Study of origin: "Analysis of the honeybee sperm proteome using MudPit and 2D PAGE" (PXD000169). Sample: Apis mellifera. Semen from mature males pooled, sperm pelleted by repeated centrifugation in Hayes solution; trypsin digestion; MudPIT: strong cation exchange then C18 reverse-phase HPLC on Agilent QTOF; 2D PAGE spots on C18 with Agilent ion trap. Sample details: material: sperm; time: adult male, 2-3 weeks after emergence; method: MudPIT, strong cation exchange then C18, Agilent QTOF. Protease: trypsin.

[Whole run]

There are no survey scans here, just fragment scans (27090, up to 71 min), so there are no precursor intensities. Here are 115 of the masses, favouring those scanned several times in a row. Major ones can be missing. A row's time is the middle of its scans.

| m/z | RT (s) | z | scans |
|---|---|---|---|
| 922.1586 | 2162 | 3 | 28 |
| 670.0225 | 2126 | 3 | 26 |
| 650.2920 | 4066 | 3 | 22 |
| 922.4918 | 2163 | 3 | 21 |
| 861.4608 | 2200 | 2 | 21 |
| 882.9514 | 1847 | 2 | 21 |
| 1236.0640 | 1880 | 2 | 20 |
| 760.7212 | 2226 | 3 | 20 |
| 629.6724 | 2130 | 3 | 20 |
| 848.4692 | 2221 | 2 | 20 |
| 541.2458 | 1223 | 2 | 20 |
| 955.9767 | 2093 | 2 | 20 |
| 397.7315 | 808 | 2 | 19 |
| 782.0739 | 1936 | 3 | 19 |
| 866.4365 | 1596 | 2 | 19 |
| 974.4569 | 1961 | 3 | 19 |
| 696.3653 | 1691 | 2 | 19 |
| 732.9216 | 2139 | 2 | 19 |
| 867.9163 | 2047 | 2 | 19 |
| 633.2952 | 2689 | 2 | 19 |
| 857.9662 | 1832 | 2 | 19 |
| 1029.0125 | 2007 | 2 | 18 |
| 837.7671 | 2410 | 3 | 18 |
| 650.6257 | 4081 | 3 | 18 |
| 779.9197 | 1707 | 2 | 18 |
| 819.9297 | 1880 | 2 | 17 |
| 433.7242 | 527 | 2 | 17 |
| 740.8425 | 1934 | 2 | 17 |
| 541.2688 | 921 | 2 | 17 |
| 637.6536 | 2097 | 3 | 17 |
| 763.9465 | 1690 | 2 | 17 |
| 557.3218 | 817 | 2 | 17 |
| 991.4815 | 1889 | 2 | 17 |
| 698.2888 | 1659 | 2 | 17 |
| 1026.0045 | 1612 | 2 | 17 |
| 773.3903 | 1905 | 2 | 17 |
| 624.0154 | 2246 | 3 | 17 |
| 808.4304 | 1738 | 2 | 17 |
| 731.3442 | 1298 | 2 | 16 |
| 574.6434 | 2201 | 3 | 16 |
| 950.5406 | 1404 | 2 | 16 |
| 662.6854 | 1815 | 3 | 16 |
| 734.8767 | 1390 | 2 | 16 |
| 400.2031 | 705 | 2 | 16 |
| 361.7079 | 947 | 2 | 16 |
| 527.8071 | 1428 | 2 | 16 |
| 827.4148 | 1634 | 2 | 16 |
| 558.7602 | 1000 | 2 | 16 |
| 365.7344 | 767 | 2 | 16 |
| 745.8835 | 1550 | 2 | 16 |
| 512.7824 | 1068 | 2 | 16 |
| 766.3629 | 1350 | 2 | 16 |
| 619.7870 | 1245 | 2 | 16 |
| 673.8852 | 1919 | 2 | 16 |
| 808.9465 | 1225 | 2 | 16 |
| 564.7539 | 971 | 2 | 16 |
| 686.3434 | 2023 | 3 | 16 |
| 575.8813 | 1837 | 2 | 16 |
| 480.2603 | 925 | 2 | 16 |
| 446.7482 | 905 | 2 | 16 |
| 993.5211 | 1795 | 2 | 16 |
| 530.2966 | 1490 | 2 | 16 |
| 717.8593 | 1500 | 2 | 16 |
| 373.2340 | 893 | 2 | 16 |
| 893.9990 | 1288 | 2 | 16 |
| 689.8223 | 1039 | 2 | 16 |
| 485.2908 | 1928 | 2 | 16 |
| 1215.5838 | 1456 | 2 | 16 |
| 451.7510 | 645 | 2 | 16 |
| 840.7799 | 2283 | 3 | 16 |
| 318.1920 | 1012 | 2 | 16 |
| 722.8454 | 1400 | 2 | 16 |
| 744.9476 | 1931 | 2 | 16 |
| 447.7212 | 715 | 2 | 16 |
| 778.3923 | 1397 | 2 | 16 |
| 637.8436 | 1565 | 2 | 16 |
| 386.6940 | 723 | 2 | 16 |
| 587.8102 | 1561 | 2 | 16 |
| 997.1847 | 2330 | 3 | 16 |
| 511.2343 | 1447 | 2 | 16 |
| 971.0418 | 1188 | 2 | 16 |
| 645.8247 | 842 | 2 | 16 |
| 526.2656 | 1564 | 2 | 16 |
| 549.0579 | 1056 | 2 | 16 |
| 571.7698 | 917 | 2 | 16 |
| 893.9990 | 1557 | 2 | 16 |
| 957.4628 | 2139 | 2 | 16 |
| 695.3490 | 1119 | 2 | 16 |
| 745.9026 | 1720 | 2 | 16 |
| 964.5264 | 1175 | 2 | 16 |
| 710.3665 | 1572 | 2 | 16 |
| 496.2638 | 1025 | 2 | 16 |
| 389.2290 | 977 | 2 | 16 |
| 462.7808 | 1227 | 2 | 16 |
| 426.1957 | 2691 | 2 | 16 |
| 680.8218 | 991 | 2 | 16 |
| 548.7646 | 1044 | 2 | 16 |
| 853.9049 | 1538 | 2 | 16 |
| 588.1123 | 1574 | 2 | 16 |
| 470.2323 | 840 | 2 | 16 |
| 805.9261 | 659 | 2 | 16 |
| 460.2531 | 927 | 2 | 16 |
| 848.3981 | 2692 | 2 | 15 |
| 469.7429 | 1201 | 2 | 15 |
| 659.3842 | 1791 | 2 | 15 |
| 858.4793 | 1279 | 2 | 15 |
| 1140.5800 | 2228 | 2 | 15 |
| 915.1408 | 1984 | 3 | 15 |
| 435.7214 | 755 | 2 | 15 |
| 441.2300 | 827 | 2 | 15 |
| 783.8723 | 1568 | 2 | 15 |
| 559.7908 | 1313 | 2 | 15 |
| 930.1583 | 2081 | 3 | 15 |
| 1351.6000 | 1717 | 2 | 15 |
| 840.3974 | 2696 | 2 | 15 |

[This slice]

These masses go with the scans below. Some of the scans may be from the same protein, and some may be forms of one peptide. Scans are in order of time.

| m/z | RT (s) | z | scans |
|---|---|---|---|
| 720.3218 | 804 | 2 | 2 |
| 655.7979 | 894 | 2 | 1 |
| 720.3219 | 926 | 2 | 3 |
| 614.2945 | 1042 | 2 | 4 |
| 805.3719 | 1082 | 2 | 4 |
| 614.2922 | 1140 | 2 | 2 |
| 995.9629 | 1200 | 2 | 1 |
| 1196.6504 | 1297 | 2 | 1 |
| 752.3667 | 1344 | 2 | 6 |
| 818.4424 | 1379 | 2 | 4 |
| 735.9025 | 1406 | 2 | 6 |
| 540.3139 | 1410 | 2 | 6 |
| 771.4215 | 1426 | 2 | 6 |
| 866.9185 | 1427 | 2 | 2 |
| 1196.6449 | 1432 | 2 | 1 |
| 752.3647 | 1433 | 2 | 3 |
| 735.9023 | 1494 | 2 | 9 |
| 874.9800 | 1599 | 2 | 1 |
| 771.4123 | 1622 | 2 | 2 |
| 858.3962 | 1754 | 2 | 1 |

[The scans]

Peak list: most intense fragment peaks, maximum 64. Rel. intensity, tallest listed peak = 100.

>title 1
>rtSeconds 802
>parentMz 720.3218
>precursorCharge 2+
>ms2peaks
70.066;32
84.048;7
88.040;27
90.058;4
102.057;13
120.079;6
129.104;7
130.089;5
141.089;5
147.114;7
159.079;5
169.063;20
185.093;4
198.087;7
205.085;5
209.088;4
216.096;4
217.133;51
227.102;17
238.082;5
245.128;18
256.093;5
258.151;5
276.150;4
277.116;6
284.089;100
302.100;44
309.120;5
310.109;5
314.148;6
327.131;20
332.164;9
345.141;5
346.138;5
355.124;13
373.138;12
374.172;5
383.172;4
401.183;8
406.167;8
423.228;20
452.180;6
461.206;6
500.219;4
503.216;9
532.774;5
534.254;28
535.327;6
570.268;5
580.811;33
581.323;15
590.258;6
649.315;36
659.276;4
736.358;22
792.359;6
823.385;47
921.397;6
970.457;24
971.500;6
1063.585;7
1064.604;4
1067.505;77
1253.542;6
Likeliest peptide: EGDAPFSSPEFEK - almost certain
Interpreted peaks: 70.066 = P immonium | 84.048 = E-H2O immonium | 88.040 = D immonium | 102.057 = a1 | 120.079 = F immonium | 129.104 = y1-H2O | 130.089 = y1-NH3 | 147.114 = y1 | 159.079 = a2 | 169.063 = b2-H2O | 185.093 = int(SP) | 217.133 = int(PF-CO) | 227.102 = int(PE) | 245.128 = int(PF) | 258.151 = y2-H2O | 276.150 = y2 | 277.116 = int(EF) | 284.089 = b3-H2O | 302.100 = b3 | 314.148 = int(PFS-H2O) | 332.164 = int(PFS) | 345.141 = a4 | 355.124 = b4-H2O | 373.138 = b4 | 374.172 = int(PEF) | 406.167 = int(EFE) | 423.228 = y3 | 452.180 = b5-H2O | 461.206 = int(SPEF) | 503.216 = int(PEFE) | 534.254 = y9^2 | 649.315 = y5 | 736.358 = y6 | 823.385 = y7 | 970.457 = y8 | 1067.505 = y9 | 1253.542 = y11

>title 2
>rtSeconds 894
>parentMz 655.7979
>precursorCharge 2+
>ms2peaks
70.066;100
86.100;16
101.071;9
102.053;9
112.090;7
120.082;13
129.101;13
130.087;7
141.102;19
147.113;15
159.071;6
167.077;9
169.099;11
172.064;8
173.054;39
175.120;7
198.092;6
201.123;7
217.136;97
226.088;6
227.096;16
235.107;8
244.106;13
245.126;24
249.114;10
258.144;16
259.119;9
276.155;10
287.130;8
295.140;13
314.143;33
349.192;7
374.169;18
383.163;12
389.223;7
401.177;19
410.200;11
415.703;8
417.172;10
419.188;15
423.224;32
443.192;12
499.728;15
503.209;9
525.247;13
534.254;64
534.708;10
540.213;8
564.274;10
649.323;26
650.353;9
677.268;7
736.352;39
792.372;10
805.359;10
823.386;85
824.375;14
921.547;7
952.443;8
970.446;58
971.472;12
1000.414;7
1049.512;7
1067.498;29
Against scan 1, the neutral mass is about 129.05 Da lighter. Recurring here: that scan's y2, y3, y5, y6, y7, y8, y9 and y9^2. Shifted by that mass: scan 1's b3 to 173.054 (b2 here).
Likeliest peptide: GDAPFSSPEFEK - almost certain
Interpreted peaks: 70.066 = P immonium | 102.053 = E immonium | 120.082 = F immonium | 129.101 = y1-H2O | 130.087 = y1-NH3 | 141.102 = int(AP-CO) | 147.113 = y1 | 169.099 = int(AP) | 173.054 = b2 | 217.136 = int(PF-CO) | 226.088 = b3-H2O | 235.107 = int(FS) | 245.126 = int(PF) | 258.144 = y2-H2O | 276.155 = y2 | 374.169 = int(PEF) | 419.188 = int(PFSS) | 423.224 = y3 | 503.209 = int(PEFE) | 525.247 = y9-H2O^2 | 534.254 = y9^2 | 649.323 = y5 | 736.352 = y6 | 805.359 = y7-H2O | 823.386 = y7 | 952.443 = y8-H2O | 970.446 = y8 | 1049.512 = y9-H2O | 1067.498 = y9

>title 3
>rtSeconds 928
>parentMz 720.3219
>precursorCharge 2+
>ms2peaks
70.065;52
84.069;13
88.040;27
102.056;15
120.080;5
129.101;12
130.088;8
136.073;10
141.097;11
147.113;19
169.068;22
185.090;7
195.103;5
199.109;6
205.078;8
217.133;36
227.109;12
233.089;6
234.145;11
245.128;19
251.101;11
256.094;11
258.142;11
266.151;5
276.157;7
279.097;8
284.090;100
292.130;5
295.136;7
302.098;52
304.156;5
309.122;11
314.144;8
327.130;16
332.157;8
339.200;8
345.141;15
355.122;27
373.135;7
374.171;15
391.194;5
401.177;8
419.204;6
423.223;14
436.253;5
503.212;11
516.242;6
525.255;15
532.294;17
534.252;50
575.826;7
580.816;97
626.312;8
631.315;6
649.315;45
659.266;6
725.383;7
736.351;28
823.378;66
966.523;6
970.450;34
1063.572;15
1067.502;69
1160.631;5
Same precursor as scan 1, but 2 min later. Recurring here: scan 1's y2, y3, y5, y6, y7, y8, y9 and y9^2.
Likeliest peptide: EGDAPFSSPEFEK - almost certain
Interpreted peaks: 70.065 = P immonium | 88.040 = D immonium | 102.056 = a1 | 120.080 = F immonium | 129.101 = y1-H2O | 130.088 = y1-NH3 | 147.113 = y1 | 185.090 = int(SP) | 217.133 = int(PF-CO) | 245.128 = int(PF) | 258.142 = y2-H2O | 276.157 = y2 | 284.090 = b3-H2O | 302.098 = b3 | 314.144 = int(PFS-H2O) | 332.157 = int(PFS) | 345.141 = a4 | 355.122 = b4-H2O | 373.135 = b4 | 374.171 = int(PEF) | 423.223 = y3 | 503.212 = int(PEFE) | 516.242 = int(PFSSP) | 525.255 = y9-H2O^2 | 534.252 = y9^2 | 649.315 = y5 | 736.351 = y6 | 823.378 = y7 | 970.450 = y8 | 1067.502 = y9

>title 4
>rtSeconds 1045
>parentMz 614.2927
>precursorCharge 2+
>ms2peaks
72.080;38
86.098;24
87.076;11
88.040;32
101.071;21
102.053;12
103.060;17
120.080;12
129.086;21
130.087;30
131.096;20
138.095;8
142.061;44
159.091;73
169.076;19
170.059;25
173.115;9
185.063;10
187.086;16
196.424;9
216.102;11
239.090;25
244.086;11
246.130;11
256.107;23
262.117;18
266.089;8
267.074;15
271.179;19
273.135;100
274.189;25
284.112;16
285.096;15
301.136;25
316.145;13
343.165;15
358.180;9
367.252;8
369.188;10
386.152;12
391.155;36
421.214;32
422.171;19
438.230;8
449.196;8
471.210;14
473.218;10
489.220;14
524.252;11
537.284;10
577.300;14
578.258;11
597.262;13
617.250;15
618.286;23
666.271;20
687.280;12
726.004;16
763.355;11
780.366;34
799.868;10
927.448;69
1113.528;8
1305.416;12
Likeliest peptide: NWFNEVQYK - almost certain
Interpreted peaks: 72.080 = V immonium | 101.071 = Q immonium | 102.053 = E immonium | 120.080 = F immonium | 130.087 = y1-NH3 | 159.091 = W immonium | 273.135 = a2 | 284.112 = b2-NH3 | 301.136 = b2 | 391.155 = int(FNE) | 421.214 = y3-NH3 | 438.230 = y3 | 471.210 = int(NEVQ) | 537.284 = y4 | 763.355 = y6-NH3 | 780.366 = y6 | 927.448 = y7 | 1113.528 = y8

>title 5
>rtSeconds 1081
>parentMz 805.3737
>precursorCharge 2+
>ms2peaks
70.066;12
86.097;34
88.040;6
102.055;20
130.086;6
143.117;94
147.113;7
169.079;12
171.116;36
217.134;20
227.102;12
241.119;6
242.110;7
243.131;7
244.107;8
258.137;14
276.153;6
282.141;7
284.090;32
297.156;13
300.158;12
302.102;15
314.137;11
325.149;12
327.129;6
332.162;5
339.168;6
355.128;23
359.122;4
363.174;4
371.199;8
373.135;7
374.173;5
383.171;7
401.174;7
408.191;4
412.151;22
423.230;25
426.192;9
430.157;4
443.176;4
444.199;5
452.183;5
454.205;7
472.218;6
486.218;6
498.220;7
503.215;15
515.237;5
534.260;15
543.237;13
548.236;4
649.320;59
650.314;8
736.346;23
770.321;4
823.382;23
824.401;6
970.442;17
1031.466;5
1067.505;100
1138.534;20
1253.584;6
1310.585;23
Relative to scan 3, the neutral mass is about 170.10 Da heavier. The peaks in common include that scan's y2, y3, y5, y6, y7, y8, y9 and y9^2. Moved by the same mass: scan 3's b4 to 543.237 (b6 here).
Likeliest peptide: GLEGDAPFSSPEFEK - almost certain
Interpreted peaks: 70.066 = P immonium | 86.097 = L/I immonium | 88.040 = D immonium | 102.055 = E immonium | 130.086 = y1-NH3 | 143.117 = a2 | 147.113 = y1 | 171.116 = b2 | 227.102 = int(PE) | 243.131 = int(LE) | 258.137 = y2-H2O | 276.153 = y2 | 282.141 = b3-H2O | 284.090 = int(EGD-H2O) | 300.158 = b3 | 302.102 = int(EGD) | 314.137 = int(SPE) | 332.162 = int(PFS) | 339.168 = b4-H2O | 373.135 = int(EGDA) | 374.173 = int(PEF) | 423.230 = y3 | 454.205 = b5-H2O | 472.218 = b5 | 503.215 = int(PEFE) | 534.260 = y9^2 | 543.237 = b6 | 649.320 = y5 | 650.314 = y5 13C | 736.346 = y6 | 823.382 = y7 | 970.442 = y8 | 1067.505 = y9 | 1138.534 = y10 | 1253.584 = y11 | 1310.585 = y12

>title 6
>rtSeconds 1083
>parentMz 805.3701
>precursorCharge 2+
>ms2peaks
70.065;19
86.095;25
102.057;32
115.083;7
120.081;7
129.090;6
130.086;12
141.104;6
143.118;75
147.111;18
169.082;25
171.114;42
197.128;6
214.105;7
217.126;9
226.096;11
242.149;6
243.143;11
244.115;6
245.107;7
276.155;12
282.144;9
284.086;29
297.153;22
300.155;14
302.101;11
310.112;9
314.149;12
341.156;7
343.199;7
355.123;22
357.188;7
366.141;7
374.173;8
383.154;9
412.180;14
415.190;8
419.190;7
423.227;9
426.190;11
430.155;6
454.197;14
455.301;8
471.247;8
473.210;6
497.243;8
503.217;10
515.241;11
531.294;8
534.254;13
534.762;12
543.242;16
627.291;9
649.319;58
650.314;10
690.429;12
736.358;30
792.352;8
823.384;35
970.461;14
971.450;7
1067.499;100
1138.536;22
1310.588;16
The same precursor as scan 5 and at about the same time. Shared peaks include scan 5's y5, y6, y7, y8, y9, y9^2, y10 and y12.
Likeliest peptide: GLEGDAPFSSPEFEK - almost certain
Interpreted peaks: 70.065 = P immonium | 86.095 = L/I immonium | 102.057 = E immonium | 120.081 = F immonium | 130.086 = y1-NH3 | 143.118 = a2 | 147.111 = y1 | 171.114 = b2 | 276.155 = y2 | 282.144 = b3-H2O | 284.086 = int(EGD-H2O) | 300.155 = b3 | 302.101 = int(EGD) | 357.188 = b4 | 374.173 = int(PEF) | 419.190 = int(PFSS) | 423.227 = y3 | 454.197 = b5-H2O | 503.217 = int(PEFE) | 515.241 = a6 | 534.254 = y9^2 | 534.762 = y9^2 13C | 543.242 = b6 | 627.291 = y11^2 | 649.319 = y5 | 650.314 = y5 13C | 736.358 = y6 | 823.384 = y7 | 970.461 = y8 | 971.450 = y8 13C | 1067.499 = y9 | 1138.536 = y10 | 1310.588 = y12

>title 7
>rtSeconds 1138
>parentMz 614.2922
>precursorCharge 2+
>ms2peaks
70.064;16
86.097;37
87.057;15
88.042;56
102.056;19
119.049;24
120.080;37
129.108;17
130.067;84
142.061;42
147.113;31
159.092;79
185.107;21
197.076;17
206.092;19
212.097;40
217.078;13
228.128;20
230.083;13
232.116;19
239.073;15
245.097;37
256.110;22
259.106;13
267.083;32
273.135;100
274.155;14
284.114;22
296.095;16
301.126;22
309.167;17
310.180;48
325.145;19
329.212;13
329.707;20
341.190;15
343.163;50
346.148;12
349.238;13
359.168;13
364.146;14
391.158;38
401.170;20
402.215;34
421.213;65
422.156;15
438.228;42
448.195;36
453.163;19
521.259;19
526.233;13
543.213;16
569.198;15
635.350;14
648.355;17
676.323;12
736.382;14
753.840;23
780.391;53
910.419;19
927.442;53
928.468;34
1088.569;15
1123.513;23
Likeliest peptide: NWFNEVQYK - almost certain
Interpreted peaks: 87.057 = a1 | 102.056 = E immonium | 120.080 = F immonium | 147.113 = y1 | 159.092 = W immonium | 273.135 = a2 | 284.114 = b2-NH3 | 301.126 = b2 | 310.180 = y2 | 325.145 = int(NEV-H2O) | 343.163 = int(NEV) | 391.158 = int(FNE) | 421.213 = y3-NH3 | 438.228 = y3 | 448.195 = b3 | 648.355 = y5-H2O | 780.391 = y6 | 910.419 = y7-NH3 | 927.442 = y7

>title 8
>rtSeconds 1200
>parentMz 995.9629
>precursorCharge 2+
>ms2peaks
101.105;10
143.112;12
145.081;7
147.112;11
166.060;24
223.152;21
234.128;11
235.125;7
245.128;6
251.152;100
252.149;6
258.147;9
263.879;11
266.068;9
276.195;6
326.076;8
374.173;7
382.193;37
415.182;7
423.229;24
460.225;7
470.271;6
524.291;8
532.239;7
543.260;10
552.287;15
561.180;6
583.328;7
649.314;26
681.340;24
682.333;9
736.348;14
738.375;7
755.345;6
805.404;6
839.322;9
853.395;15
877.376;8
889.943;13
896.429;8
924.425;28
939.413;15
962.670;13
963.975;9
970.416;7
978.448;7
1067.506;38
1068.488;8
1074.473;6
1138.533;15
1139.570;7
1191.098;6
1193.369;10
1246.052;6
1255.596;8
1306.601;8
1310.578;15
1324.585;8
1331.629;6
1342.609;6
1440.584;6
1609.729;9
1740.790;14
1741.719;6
Compared with scan 5, this peptide measures about 381.18 Da heavier. The peaks in common include that scan's y1, y3, y5, y6, y9, y10 and y12. Moved by the same mass: that scan's b2 to 552.287 (b5 here), b3 to 681.340 (b6 here), b5 to 853.395 (b8 here), b6 to 924.425 (b9 here).
Likeliest peptide: IHMGLEGDAPFSSPEFEK - almost certain
Interpreted peaks: 101.105 = K immonium | 147.112 = y1 | 223.152 = a2 | 245.128 = int(PF) | 251.152 = b2 | 258.147 = y2-H2O | 374.173 = int(PEF) | 382.193 = b3 | 415.182 = int(LEGD) | 423.229 = y3 | 552.287 = b5 | 649.314 = y5 | 681.340 = b6 | 682.333 = b6 13C | 736.348 = y6 | 738.375 = b7 | 805.404 = y15^2 | 853.395 = b8 | 896.429 = a9 | 924.425 = b9 | 939.413 = y17^2 | 970.416 = y8 | 1067.506 = y9 | 1138.533 = y10 | 1255.596 = b12 | 1310.578 = y12 | 1324.585 = b13-H2O | 1342.609 = b13 | 1609.729 = y15 | 1740.790 = y16

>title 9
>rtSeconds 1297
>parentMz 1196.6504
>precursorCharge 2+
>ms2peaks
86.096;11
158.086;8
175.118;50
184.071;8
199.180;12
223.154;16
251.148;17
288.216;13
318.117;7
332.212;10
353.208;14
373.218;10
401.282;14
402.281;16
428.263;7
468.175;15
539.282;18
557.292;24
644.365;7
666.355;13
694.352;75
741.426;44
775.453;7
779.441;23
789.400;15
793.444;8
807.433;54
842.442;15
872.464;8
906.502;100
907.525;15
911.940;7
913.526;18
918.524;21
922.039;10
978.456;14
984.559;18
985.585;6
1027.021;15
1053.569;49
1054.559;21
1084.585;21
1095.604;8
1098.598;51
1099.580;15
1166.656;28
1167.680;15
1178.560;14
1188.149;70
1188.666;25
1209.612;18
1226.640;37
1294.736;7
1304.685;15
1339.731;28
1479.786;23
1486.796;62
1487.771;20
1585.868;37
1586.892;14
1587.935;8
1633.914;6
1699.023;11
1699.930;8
Likeliest peptide: IINSEHLVFIQGGAATPNELIR - almost certain
Interpreted peaks: 86.096 = L/I immonium | 158.086 = y1-NH3 | 175.118 = y1 | 199.180 = a2 | 223.154 = int(HL-CO) | 251.148 = int(HL) | 401.282 = y3 | 428.263 = b4 | 539.282 = b5-H2O | 557.292 = b5 | 644.365 = y5 | 666.355 = a6 | 694.352 = b6 | 741.426 = y6 | 779.441 = a7 | 789.400 = b7-H2O | 793.444 = y15^2 | 807.433 = b7 | 906.502 = b8 | 913.526 = y8 | 918.524 = y17^2 | 984.559 = y9 | 1053.569 = b9 | 1054.559 = b9 13C | 1098.598 = y11 | 1166.656 = b10 | 1188.149 = parent-NH3^2 | 1188.666 = parent-NH3^2 13C | 1209.612 = y12-NH3 | 1226.640 = y12 | 1294.736 = b11 | 1339.731 = y13 | 1479.786 = b14 | 1486.796 = y14 | 1585.868 = y15 | 1586.892 = y15 13C | 1633.914 = b16-H2O

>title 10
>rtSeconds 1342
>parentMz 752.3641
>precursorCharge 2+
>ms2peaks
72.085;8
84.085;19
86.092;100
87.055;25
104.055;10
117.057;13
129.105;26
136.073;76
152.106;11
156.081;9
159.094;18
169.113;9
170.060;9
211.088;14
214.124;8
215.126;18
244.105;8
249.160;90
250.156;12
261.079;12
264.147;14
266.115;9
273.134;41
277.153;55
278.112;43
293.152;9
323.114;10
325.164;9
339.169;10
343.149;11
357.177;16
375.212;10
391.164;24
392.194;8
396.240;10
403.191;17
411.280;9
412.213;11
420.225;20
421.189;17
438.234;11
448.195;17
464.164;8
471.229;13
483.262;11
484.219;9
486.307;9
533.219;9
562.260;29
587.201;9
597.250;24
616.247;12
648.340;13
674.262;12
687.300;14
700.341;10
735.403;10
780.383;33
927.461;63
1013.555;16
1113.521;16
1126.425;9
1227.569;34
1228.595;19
Compared with scan 4, this peptide measures about 276.14 Da heavier. Shared peaks include scan 4's y3, y6, y7 and y8.
Likeliest peptide: IYNWFNEVQYK - almost certain
Interpreted peaks: 87.055 = N immonium | 129.105 = y1-H2O | 136.073 = Y immonium | 159.094 = W immonium | 249.160 = a2 | 277.153 = b2 | 293.152 = y2-NH3 | 325.164 = y5-NH3^2 | 339.169 = int(EVQ-H2O) | 357.177 = int(EVQ) | 391.164 = int(FNE) | 420.225 = y3-H2O | 438.234 = y3 | 448.195 = int(NWF) | 648.340 = y5-H2O | 687.300 = y10-NH3^2 | 780.383 = y6 | 927.461 = y7 | 1113.521 = y8 | 1227.569 = y9

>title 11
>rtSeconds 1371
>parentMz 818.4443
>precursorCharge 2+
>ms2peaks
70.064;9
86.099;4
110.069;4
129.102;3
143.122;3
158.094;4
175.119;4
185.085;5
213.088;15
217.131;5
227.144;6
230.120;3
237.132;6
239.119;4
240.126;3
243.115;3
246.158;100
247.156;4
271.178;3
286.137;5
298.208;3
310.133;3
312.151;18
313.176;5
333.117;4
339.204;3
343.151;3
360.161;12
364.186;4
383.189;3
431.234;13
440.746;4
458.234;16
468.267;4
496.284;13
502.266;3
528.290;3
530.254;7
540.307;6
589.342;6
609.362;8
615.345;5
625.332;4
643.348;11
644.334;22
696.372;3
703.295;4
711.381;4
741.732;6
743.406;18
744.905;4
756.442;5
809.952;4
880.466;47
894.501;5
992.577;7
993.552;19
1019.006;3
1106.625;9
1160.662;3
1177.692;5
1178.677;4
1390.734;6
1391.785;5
Likeliest peptide: FPDVALIHVSVPDAR - almost certain
Interpreted peaks: 70.064 = P immonium | 86.099 = L/I immonium | 110.069 = H immonium | 158.094 = y1-NH3 | 175.119 = y1 | 213.088 = int(PD) | 217.131 = a2 | 237.132 = int(HV) | 246.158 = y2 | 286.137 = int(DVA) | 360.161 = b3 | 383.189 = int(PDVA) | 440.746 = y8^2 | 458.234 = y4 | 496.284 = int(PDVAL) | 502.266 = a5 | 530.254 = b5 | 540.307 = b10^2 | 589.342 = y11^2 | 609.362 = int(PDVALI) | 615.345 = a6 | 625.332 = b6-H2O | 643.348 = b6 | 644.334 = y6 | 696.372 = y13^2 | 743.406 = y7 | 744.905 = y14^2 | 756.442 = b7 | 809.952 = parent-NH3^2 | 880.466 = y8 | 992.577 = b9 | 993.552 = y9 | 1106.625 = y10 | 1160.662 = b11-H2O | 1177.692 = y11 | 1178.677 = b11 | 1390.734 = b13 | 1391.785 = y13

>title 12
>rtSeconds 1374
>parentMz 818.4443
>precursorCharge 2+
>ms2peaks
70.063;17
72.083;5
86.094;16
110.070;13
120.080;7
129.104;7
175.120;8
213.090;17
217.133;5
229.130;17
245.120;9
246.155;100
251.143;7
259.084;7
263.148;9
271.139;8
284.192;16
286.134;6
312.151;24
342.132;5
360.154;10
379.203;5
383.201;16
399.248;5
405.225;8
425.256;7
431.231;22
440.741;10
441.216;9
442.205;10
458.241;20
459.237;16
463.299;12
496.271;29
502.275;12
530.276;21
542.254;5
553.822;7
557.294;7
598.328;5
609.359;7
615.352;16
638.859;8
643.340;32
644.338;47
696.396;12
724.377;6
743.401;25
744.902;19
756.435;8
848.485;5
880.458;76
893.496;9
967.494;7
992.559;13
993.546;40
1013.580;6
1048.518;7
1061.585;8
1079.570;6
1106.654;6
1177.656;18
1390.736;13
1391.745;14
The same precursor as scan 11 and at about the same time. Recurring here: that scan's y2, y4, y6, y7, y8, y8^2, y9 and y14^2.
Likeliest peptide: FPDVALIHVSVPDAR - almost certain
Interpreted peaks: 70.063 = P immonium | 72.083 = V immonium | 86.094 = L/I immonium | 110.070 = H immonium | 120.080 = F immonium | 175.120 = y1 | 213.090 = int(PD) | 217.133 = a2 | 229.130 = y2-NH3 | 245.120 = b2 | 246.155 = y2 | 284.192 = int(VAL) | 286.134 = int(DVA) | 312.151 = int(PDV) | 342.132 = b3-H2O | 360.154 = b3 | 431.231 = a4 | 440.741 = y8^2 | 441.216 = b4-H2O | 458.241 = y4 | 459.237 = b4 | 463.299 = int(LIHV) | 496.271 = int(PDVAL) | 530.276 = b5 | 553.822 = y10^2 | 557.294 = y5 | 609.359 = int(PDVALI) | 615.352 = a6 | 638.859 = y12^2 | 643.340 = b6 | 644.338 = y6 | 696.396 = y13^2 | 743.401 = y7 | 744.902 = y14^2 | 756.435 = b7 | 880.458 = y8 | 893.496 = b8 | 992.559 = b9 | 993.546 = y9 | 1061.585 = b10-H2O | 1079.570 = b10 | 1106.654 = y10 | 1177.656 = y11 | 1390.736 = b13 | 1391.745 = y13

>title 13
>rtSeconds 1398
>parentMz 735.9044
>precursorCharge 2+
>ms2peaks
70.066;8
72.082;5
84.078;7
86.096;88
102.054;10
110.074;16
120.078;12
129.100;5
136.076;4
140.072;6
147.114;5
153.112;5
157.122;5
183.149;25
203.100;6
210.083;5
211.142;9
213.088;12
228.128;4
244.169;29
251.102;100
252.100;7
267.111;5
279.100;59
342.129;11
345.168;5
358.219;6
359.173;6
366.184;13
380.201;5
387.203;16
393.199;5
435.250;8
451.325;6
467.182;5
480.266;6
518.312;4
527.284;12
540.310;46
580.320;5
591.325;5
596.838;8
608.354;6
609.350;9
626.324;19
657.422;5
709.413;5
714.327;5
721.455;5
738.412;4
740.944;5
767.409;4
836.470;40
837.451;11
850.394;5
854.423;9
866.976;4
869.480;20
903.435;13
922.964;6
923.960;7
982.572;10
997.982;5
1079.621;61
Likeliest peptide: DYIPIFLHEVPK - almost certain
Interpreted peaks: 70.066 = P immonium | 72.082 = V immonium | 86.096 = L/I immonium | 102.054 = E immonium | 110.074 = H immonium | 120.078 = F immonium | 129.100 = y1-H2O | 136.076 = Y immonium | 147.114 = y1 | 183.149 = int(IP-CO) | 211.142 = int(IP) | 244.169 = y2 | 251.102 = a2 | 267.111 = int(HE) | 279.100 = b2 | 358.219 = int(PIF) | 366.184 = int(HEV) | 435.250 = y7^2 | 540.310 = y9^2 | 591.325 = y5-H2O | 596.838 = y10^2 | 608.354 = int(PIFLH) | 609.350 = y5 | 869.480 = y7 | 982.572 = y8 | 1079.621 = y9

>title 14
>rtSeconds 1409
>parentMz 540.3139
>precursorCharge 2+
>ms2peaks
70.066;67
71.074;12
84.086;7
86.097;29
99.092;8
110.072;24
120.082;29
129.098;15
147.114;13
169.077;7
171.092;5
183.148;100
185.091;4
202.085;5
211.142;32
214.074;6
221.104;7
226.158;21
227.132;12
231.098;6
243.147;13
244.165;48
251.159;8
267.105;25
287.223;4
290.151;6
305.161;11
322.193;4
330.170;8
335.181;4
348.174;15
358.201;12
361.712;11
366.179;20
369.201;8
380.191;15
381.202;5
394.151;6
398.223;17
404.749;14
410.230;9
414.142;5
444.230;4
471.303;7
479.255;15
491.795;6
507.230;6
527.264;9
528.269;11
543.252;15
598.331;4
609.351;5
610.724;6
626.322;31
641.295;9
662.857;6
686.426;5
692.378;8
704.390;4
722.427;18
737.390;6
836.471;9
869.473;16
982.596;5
Against scan 13, this peptide measures about 391.18 Da lighter. The peaks in common include that scan's y1, y2, y5 and y7.
Likeliest peptide: PIFLHEVPK - almost certain
Interpreted peaks: 70.066 = P immonium | 86.097 = L/I immonium | 110.072 = H immonium | 120.082 = F immonium | 129.098 = y1-H2O | 147.114 = y1 | 183.148 = a2 | 211.142 = b2 | 226.158 = y2-H2O | 227.132 = y2-NH3 | 244.165 = y2 | 267.105 = int(HE) | 305.161 = y5^2 | 358.201 = b3 | 361.712 = y6^2 | 366.179 = int(HEV) | 369.201 = b6^2 | 380.191 = int(LHE) | 398.223 = int(FLH) | 471.303 = b4 | 479.255 = int(LHEV) | 491.795 = y8^2 | 527.264 = int(FLHE) | 609.351 = y5 | 704.390 = y6-H2O | 722.427 = y6 | 737.390 = b6 | 836.471 = b7 | 869.473 = y7 | 982.596 = y8

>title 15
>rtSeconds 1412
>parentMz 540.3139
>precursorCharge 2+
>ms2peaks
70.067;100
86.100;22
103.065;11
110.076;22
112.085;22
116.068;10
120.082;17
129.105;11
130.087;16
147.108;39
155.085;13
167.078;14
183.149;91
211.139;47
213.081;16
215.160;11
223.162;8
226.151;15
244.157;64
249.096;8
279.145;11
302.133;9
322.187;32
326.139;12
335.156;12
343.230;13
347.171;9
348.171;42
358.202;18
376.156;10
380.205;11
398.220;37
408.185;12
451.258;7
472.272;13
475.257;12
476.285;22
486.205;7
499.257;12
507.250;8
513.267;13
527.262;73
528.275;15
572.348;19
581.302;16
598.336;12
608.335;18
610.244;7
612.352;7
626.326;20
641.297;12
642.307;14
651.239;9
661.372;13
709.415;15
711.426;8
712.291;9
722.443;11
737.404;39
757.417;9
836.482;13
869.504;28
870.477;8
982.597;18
Same precursor as scan 14 and at about the same time. Shared peaks include scan 14's b2, b3, b6, b7, y6 and y8.
Likeliest peptide: PIFLHEVPK - almost certain
Interpreted peaks: 70.067 = P immonium | 120.082 = F immonium | 130.087 = y1-NH3 | 147.108 = y1 | 183.149 = a2 | 211.139 = b2 | 226.151 = y2-H2O | 244.157 = y2 | 343.230 = y3 | 358.202 = b3 | 398.220 = int(FLH) | 472.272 = y4 | 527.262 = int(FLHE) | 528.275 = int(FLHE) 13C | 608.335 = b5 | 722.443 = y6 | 737.404 = b6 | 836.482 = b7 | 869.504 = y7 | 982.597 = y8

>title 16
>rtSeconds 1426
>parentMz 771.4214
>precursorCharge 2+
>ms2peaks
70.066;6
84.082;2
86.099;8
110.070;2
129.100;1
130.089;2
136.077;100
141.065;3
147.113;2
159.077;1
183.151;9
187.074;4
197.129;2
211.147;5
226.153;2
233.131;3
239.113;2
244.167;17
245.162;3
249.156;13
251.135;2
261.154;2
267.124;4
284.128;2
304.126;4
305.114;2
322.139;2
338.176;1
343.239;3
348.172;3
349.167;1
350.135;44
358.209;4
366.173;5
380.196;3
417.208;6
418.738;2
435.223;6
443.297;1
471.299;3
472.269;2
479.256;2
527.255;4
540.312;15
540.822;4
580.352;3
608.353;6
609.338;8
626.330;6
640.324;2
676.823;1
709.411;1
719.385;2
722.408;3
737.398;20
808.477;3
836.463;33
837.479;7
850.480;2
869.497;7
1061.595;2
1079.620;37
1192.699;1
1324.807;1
Relative to scan 13, this peptide measures about 71.03 Da heavier. Recurring here: scan 13's y1, y2, y5, y7, y9 and y9^2. Moved by the same mass: that scan's b2 to 350.135 (b3 here).
Likeliest peptide: ADYIPIFLHEVPK - almost certain
Interpreted peaks: 70.066 = P immonium | 84.082 = K-NH3 immonium | 86.099 = L/I immonium | 110.070 = H immonium | 129.100 = y1-H2O | 130.089 = y1-NH3 | 136.077 = Y immonium | 147.113 = y1 | 159.077 = a2 | 183.151 = int(IP-CO) | 187.074 = b2 | 197.129 = int(VP) | 211.147 = int(IP) | 226.153 = y2-H2O | 244.167 = y2 | 322.139 = a3 | 343.239 = y3 | 348.172 = int(HEV-H2O) | 350.135 = b3 | 358.209 = int(PIF) | 366.173 = int(HEV) | 380.196 = int(LHE) | 471.299 = int(IPIF) | 472.269 = y4 | 479.256 = int(LHEV) | 527.255 = int(FLHE) | 540.312 = y9^2 | 540.822 = y9^2 13C | 608.353 = int(PIFLH) | 609.338 = y5 | 722.408 = y6 | 737.398 = int(PIFLHE) | 869.497 = y7 | 1061.595 = y9-H2O | 1079.620 = y9 | 1192.699 = y10

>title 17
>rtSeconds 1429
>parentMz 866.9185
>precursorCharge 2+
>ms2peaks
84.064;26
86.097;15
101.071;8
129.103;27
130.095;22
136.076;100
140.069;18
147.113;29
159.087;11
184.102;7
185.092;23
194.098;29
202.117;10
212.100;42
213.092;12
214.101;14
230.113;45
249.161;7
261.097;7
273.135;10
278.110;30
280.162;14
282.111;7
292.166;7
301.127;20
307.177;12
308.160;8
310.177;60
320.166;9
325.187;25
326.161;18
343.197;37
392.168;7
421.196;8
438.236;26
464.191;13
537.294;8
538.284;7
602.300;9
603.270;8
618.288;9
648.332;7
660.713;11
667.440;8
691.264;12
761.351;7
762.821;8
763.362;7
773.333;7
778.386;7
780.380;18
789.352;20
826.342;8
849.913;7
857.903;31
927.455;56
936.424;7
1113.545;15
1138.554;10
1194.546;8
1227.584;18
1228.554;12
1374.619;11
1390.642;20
Against scan 10, the neutral mass is about 229.11 Da heavier. Recurring here: scan 10's y3, y6, y7, y8 and y9.
Likeliest peptide: QTIYNWFNEVQYK - almost certain
Interpreted peaks: 86.097 = L/I immonium | 101.071 = a1 | 129.103 = y1-H2O | 136.076 = Y immonium | 147.113 = y1 | 202.117 = a2 | 212.100 = b2-H2O | 213.092 = b2-NH3 | 230.113 = b2 | 273.135 = int(NW-CO) | 278.110 = int(YN) | 292.166 = y2-H2O | 301.127 = int(NW) | 310.177 = y2 | 325.187 = b3-H2O | 343.197 = b3 | 438.236 = y3 | 464.191 = int(YNW) | 537.294 = y4 | 602.300 = b5-H2O | 603.270 = b5-NH3 | 648.332 = y5-H2O | 763.362 = y6-NH3 | 780.380 = y6 | 789.352 = b6-NH3 | 857.903 = parent-H2O^2 | 927.455 = y7 | 936.424 = b7-NH3 | 1113.545 = y8 | 1227.584 = y9 | 1390.642 = y10

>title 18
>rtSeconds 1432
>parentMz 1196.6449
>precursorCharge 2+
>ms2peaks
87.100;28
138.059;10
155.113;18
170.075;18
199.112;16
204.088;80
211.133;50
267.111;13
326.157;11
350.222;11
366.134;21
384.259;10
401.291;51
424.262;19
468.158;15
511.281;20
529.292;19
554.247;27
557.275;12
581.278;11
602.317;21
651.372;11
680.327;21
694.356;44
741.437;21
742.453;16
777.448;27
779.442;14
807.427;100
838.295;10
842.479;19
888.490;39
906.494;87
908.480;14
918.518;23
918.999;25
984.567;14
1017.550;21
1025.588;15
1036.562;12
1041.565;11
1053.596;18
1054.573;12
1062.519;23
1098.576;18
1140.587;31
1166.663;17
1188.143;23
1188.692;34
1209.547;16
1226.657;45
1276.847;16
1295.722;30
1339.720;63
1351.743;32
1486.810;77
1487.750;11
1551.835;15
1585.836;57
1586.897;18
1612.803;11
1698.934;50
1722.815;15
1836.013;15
Same precursor as scan 9, but 2 min later. The peaks in common include that scan's y6, y9, y11, y12, y13, y14, y15 and y17^2.
Likeliest peptide: IINSEHLVFIQGGAATPNELIR - almost certain
Interpreted peaks: 199.112 = int(TP) | 267.111 = int(EH) | 350.222 = int(HLV) | 384.259 = y3-NH3 | 401.291 = y3 | 557.275 = b5 | 694.356 = b6 | 741.437 = y6 | 742.453 = y6 13C | 779.442 = a7 | 807.427 = b7 | 842.479 = y7 | 888.490 = b8-H2O | 906.494 = b8 | 918.518 = y17^2 | 984.567 = y9 | 1017.550 = y19-H2O^2 | 1025.588 = a9 | 1036.562 = b9-NH3 | 1041.565 = y10 | 1053.596 = b9 | 1098.576 = y11 | 1166.663 = b10 | 1188.143 = parent-NH3^2 | 1226.657 = y12 | 1339.720 = y13 | 1351.743 = b12 | 1486.810 = y14 | 1585.836 = y15 | 1698.934 = y16 | 1836.013 = y17

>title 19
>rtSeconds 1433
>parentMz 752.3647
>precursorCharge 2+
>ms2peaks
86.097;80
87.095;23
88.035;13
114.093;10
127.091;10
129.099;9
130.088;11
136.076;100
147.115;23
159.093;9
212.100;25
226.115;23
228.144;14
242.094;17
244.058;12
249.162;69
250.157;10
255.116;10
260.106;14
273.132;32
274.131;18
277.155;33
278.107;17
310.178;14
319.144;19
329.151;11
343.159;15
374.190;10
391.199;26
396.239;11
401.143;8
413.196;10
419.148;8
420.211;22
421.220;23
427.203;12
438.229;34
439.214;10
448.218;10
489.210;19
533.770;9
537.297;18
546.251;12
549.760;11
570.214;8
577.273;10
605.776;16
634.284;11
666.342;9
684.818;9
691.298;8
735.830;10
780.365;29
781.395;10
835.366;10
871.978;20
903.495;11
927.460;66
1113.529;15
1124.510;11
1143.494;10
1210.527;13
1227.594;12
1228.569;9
Same precursor as scan 10, but 2 min later. Recurring here: scan 10's b2, y3, y6, y7, y8 and y9.
Likeliest peptide: IYNWFNEVQYK - almost certain
Interpreted peaks: 86.097 = L/I immonium | 129.099 = y1-H2O | 130.088 = y1-NH3 | 136.076 = Y immonium | 147.115 = y1 | 159.093 = W immonium | 249.162 = a2 | 277.155 = b2 | 310.178 = y2 | 343.159 = int(NEV) | 391.199 = b3 | 421.220 = y3-NH3 | 438.229 = y3 | 537.297 = y4 | 577.273 = b4 | 605.776 = y9-NH3^2 | 666.342 = y5 | 780.365 = y6 | 927.460 = y7 | 1113.529 = y8 | 1210.527 = y9-NH3 | 1227.594 = y9

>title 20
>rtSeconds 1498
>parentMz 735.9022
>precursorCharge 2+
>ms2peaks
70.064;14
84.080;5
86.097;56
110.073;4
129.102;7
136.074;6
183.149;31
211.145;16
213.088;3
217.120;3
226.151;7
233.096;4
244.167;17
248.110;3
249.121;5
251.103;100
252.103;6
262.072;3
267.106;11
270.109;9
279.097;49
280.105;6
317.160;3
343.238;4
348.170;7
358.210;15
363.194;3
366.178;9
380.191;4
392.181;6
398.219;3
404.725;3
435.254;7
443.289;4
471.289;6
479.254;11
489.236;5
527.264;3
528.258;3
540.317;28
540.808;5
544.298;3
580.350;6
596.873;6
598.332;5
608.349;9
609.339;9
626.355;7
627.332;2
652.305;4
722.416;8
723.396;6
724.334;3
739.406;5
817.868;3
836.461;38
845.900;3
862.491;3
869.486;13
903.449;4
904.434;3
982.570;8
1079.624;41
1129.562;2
The same precursor as scan 13, but 2 min later. Shared peaks include scan 13's b2, y2, y5, y7, y7^2, y8, y9 and y9^2.
Likeliest peptide: DYIPIFLHEVPK - almost certain
Interpreted peaks: 70.064 = P immonium | 84.080 = K-NH3 immonium | 86.097 = L/I immonium | 110.073 = H immonium | 129.102 = y1-H2O | 136.074 = Y immonium | 183.149 = int(IP-CO) | 211.145 = int(IP) | 226.151 = y2-H2O | 244.167 = y2 | 251.103 = a2 | 252.103 = a2 13C | 267.106 = int(HE) | 279.097 = b2 | 280.105 = b2 13C | 343.238 = y3 | 348.170 = int(HEV-H2O) | 358.210 = int(PIF) | 366.178 = int(HEV) | 380.191 = int(LHE) | 392.181 = b3 | 398.219 = int(FLH) | 435.254 = y7^2 | 489.236 = b4 | 527.264 = int(FLHE) | 540.317 = y9^2 | 596.873 = y10^2 | 608.349 = int(PIFLH) | 609.339 = y5 | 722.416 = y6 | 862.491 = b7 | 869.486 = y7 | 982.570 = y8 | 1079.624 = y9

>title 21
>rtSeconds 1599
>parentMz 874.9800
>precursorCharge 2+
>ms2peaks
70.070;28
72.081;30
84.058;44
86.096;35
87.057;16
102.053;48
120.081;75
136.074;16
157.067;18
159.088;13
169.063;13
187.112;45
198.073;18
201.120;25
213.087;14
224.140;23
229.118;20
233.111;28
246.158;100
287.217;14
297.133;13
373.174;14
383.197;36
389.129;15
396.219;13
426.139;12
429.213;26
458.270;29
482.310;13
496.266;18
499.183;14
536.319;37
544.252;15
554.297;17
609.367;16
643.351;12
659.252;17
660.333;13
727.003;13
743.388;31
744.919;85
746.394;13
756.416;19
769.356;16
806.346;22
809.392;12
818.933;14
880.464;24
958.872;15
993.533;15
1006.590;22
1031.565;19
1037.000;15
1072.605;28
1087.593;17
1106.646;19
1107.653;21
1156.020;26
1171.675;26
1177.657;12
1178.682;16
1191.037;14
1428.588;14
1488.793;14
Compared with scan 11, this peptide measures about 113.07 Da heavier. Shared peaks include scan 11's y2, y8, y9, y10 and y14^2. Shifted by that mass: that scan's b6 to 756.416 (b7 here).
Likeliest peptide: IFPDVALIHVSVPDAR - highly likely
Interpreted peaks: 72.081 = V immonium | 86.096 = L/I immonium | 120.081 = F immonium | 246.158 = y2 | 383.197 = int(PDVA) | 554.297 = b5-H2O | 609.367 = int(PDVALI) | 643.351 = b6 | 743.388 = y7 | 744.919 = y14^2 | 756.416 = b7 | 880.464 = y8 | 993.533 = y9 | 1006.590 = b9 | 1087.593 = b10-H2O | 1106.646 = y10 | 1107.653 = y10 13C | 1177.657 = y11 | 1488.793 = y14

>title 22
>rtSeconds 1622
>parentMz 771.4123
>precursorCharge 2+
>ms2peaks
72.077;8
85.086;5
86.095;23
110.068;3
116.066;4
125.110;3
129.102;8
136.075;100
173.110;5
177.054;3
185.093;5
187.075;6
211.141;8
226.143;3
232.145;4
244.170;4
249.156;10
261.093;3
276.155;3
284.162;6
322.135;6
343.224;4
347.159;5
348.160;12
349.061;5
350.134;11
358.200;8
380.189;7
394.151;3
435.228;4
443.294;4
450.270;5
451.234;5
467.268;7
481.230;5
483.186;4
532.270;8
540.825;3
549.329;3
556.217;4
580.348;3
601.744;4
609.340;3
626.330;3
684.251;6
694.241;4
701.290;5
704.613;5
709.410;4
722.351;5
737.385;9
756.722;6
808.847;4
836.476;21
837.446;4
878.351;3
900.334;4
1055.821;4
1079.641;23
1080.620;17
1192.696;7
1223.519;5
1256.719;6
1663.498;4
The same precursor as scan 16, but 3 min later. Recurring here: that scan's b2, b3, y2, y5, y9 and y10.
Likeliest peptide: ADYIPIFLHEVPK - about even
Interpreted peaks: 86.095 = L/I immonium | 129.102 = y1-H2O | 136.075 = Y immonium | 187.075 = b2 | 244.170 = y2 | 322.135 = a3 | 343.224 = y3 | 350.134 = b3 | 609.340 = y5 | 1079.641 = y9 | 1192.696 = y10

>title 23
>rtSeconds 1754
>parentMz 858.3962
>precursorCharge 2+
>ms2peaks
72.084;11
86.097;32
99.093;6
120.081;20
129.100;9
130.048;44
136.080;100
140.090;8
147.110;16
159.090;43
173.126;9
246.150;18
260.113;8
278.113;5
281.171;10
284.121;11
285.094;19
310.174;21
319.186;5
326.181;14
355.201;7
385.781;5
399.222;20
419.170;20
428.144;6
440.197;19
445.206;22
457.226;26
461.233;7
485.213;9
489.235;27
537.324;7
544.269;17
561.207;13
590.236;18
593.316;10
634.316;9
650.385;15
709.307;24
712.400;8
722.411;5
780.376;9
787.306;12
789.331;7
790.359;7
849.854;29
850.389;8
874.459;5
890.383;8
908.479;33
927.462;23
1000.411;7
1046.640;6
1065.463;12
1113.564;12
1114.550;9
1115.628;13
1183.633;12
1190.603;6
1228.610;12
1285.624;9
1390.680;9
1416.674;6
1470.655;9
Against scan 17, this peptide measures about 17.04 Da lighter. The peaks in common include that scan's y1, y2, y6, y7 and y8.
Likeliest peptide: (pyro)-QTIYNWFNEVQYK - highly likely
Interpreted peaks: 86.097 = L/I immonium | 120.081 = F immonium | 129.100 = y1-H2O | 147.110 = y1 | 159.090 = W immonium | 310.174 = y2 | 326.181 = b3 | 489.235 = b4 | 537.324 = y4 | 780.376 = y6 | 789.331 = b6 | 927.462 = y7 | 1113.564 = y8 | 1114.550 = y8 13C | 1390.680 = y10

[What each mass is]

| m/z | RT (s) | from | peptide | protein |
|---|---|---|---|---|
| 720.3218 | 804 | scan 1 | EGDAPFSSPEFEK | Uncharacterized protein LOC409179 (A0A7M7R3E7) |
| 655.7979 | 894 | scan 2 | GDAPFSSPEFEK | Uncharacterized protein LOC409179 (A0A7M7R3E7) |
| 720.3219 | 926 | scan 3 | EGDAPFSSPEFEK | Uncharacterized protein LOC409179 (A0A7M7R3E7) |
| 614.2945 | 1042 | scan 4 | NWFNEVQYK | CRISP/Allergen/PR-1 (A0A7M7IJI5) |
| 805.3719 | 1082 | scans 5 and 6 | GLEGDAPFSSPEFEK | Uncharacterized protein LOC409179 (A0A7M7R3E7) |
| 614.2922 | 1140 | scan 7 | NWFNEVQYK | CRISP/Allergen/PR-1 (A0A7M7IJI5) |
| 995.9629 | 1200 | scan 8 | IHMGLEGDAPFSSPEFEK | Uncharacterized protein LOC409179 (A0A7M7R3E7) |
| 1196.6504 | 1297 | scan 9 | IINSEHLVFIQGGAATPNELIR | Uncharacterized protein LOC409179 (A0A7M7R3E7) |
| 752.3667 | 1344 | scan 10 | IYNWFNEVQYK | CRISP/Allergen/PR-1 (A0A7M7IJI5) |
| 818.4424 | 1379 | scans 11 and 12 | FPDVALIHVSVPDAR | Uncharacterized protein LOC409179 (A0A7M7R3E7) |
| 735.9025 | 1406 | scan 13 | DYIPIFLHEVPK | Uncharacterized protein LOC409179 (A0A7M7R3E7) |
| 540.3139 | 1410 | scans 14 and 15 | PIFLHEVPK | Uncharacterized protein LOC409179 (A0A7M7R3E7) |
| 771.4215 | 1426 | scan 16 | ADYIPIFLHEVPK | Uncharacterized protein LOC409179 (A0A7M7R3E7) |
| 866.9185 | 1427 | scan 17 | QTIYNWFNEVQYK | CRISP/Allergen/PR-1 (A0A7M7IJI5) |
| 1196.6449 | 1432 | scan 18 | IINSEHLVFIQGGAATPNELIR | Uncharacterized protein LOC409179 (A0A7M7R3E7) |
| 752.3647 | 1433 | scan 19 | IYNWFNEVQYK | CRISP/Allergen/PR-1 (A0A7M7IJI5) |
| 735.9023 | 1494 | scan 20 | DYIPIFLHEVPK | Uncharacterized protein LOC409179 (A0A7M7R3E7) |
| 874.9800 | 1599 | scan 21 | IFPDVALIHVSVPDAR | Uncharacterized protein LOC409179 (A0A7M7R3E7) |
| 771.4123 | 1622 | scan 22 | ADYIPIFLHEVPK (uncertain) | Uncharacterized protein LOC409179 (A0A7M7R3E7), if the peptide is right |
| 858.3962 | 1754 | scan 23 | (pyro)-QTIYNWFNEVQYK | CRISP/Allergen/PR-1 (A0A7M7IJI5) |

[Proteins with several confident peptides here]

- Scans 1, 2, 3, 5, 6, 8, 9, 11, 12, 13, 14, 15, 16, 18, 20 and 21: 10 peptides of Uncharacterized protein LOC409179 (409179, A0A7M7R3E7). These scans cover residues 55-76, 93-110, 132-144 and 151-166 of its 476 residues. Scan 22 may belong here too.
- Scans 4, 7, 10, 17, 19 and 23: 3 peptides of CRISP/Allergen/PR-1 (LOC107964911, A0A7M7IJI5). These scans cover residues 126-138 of its 223 residues.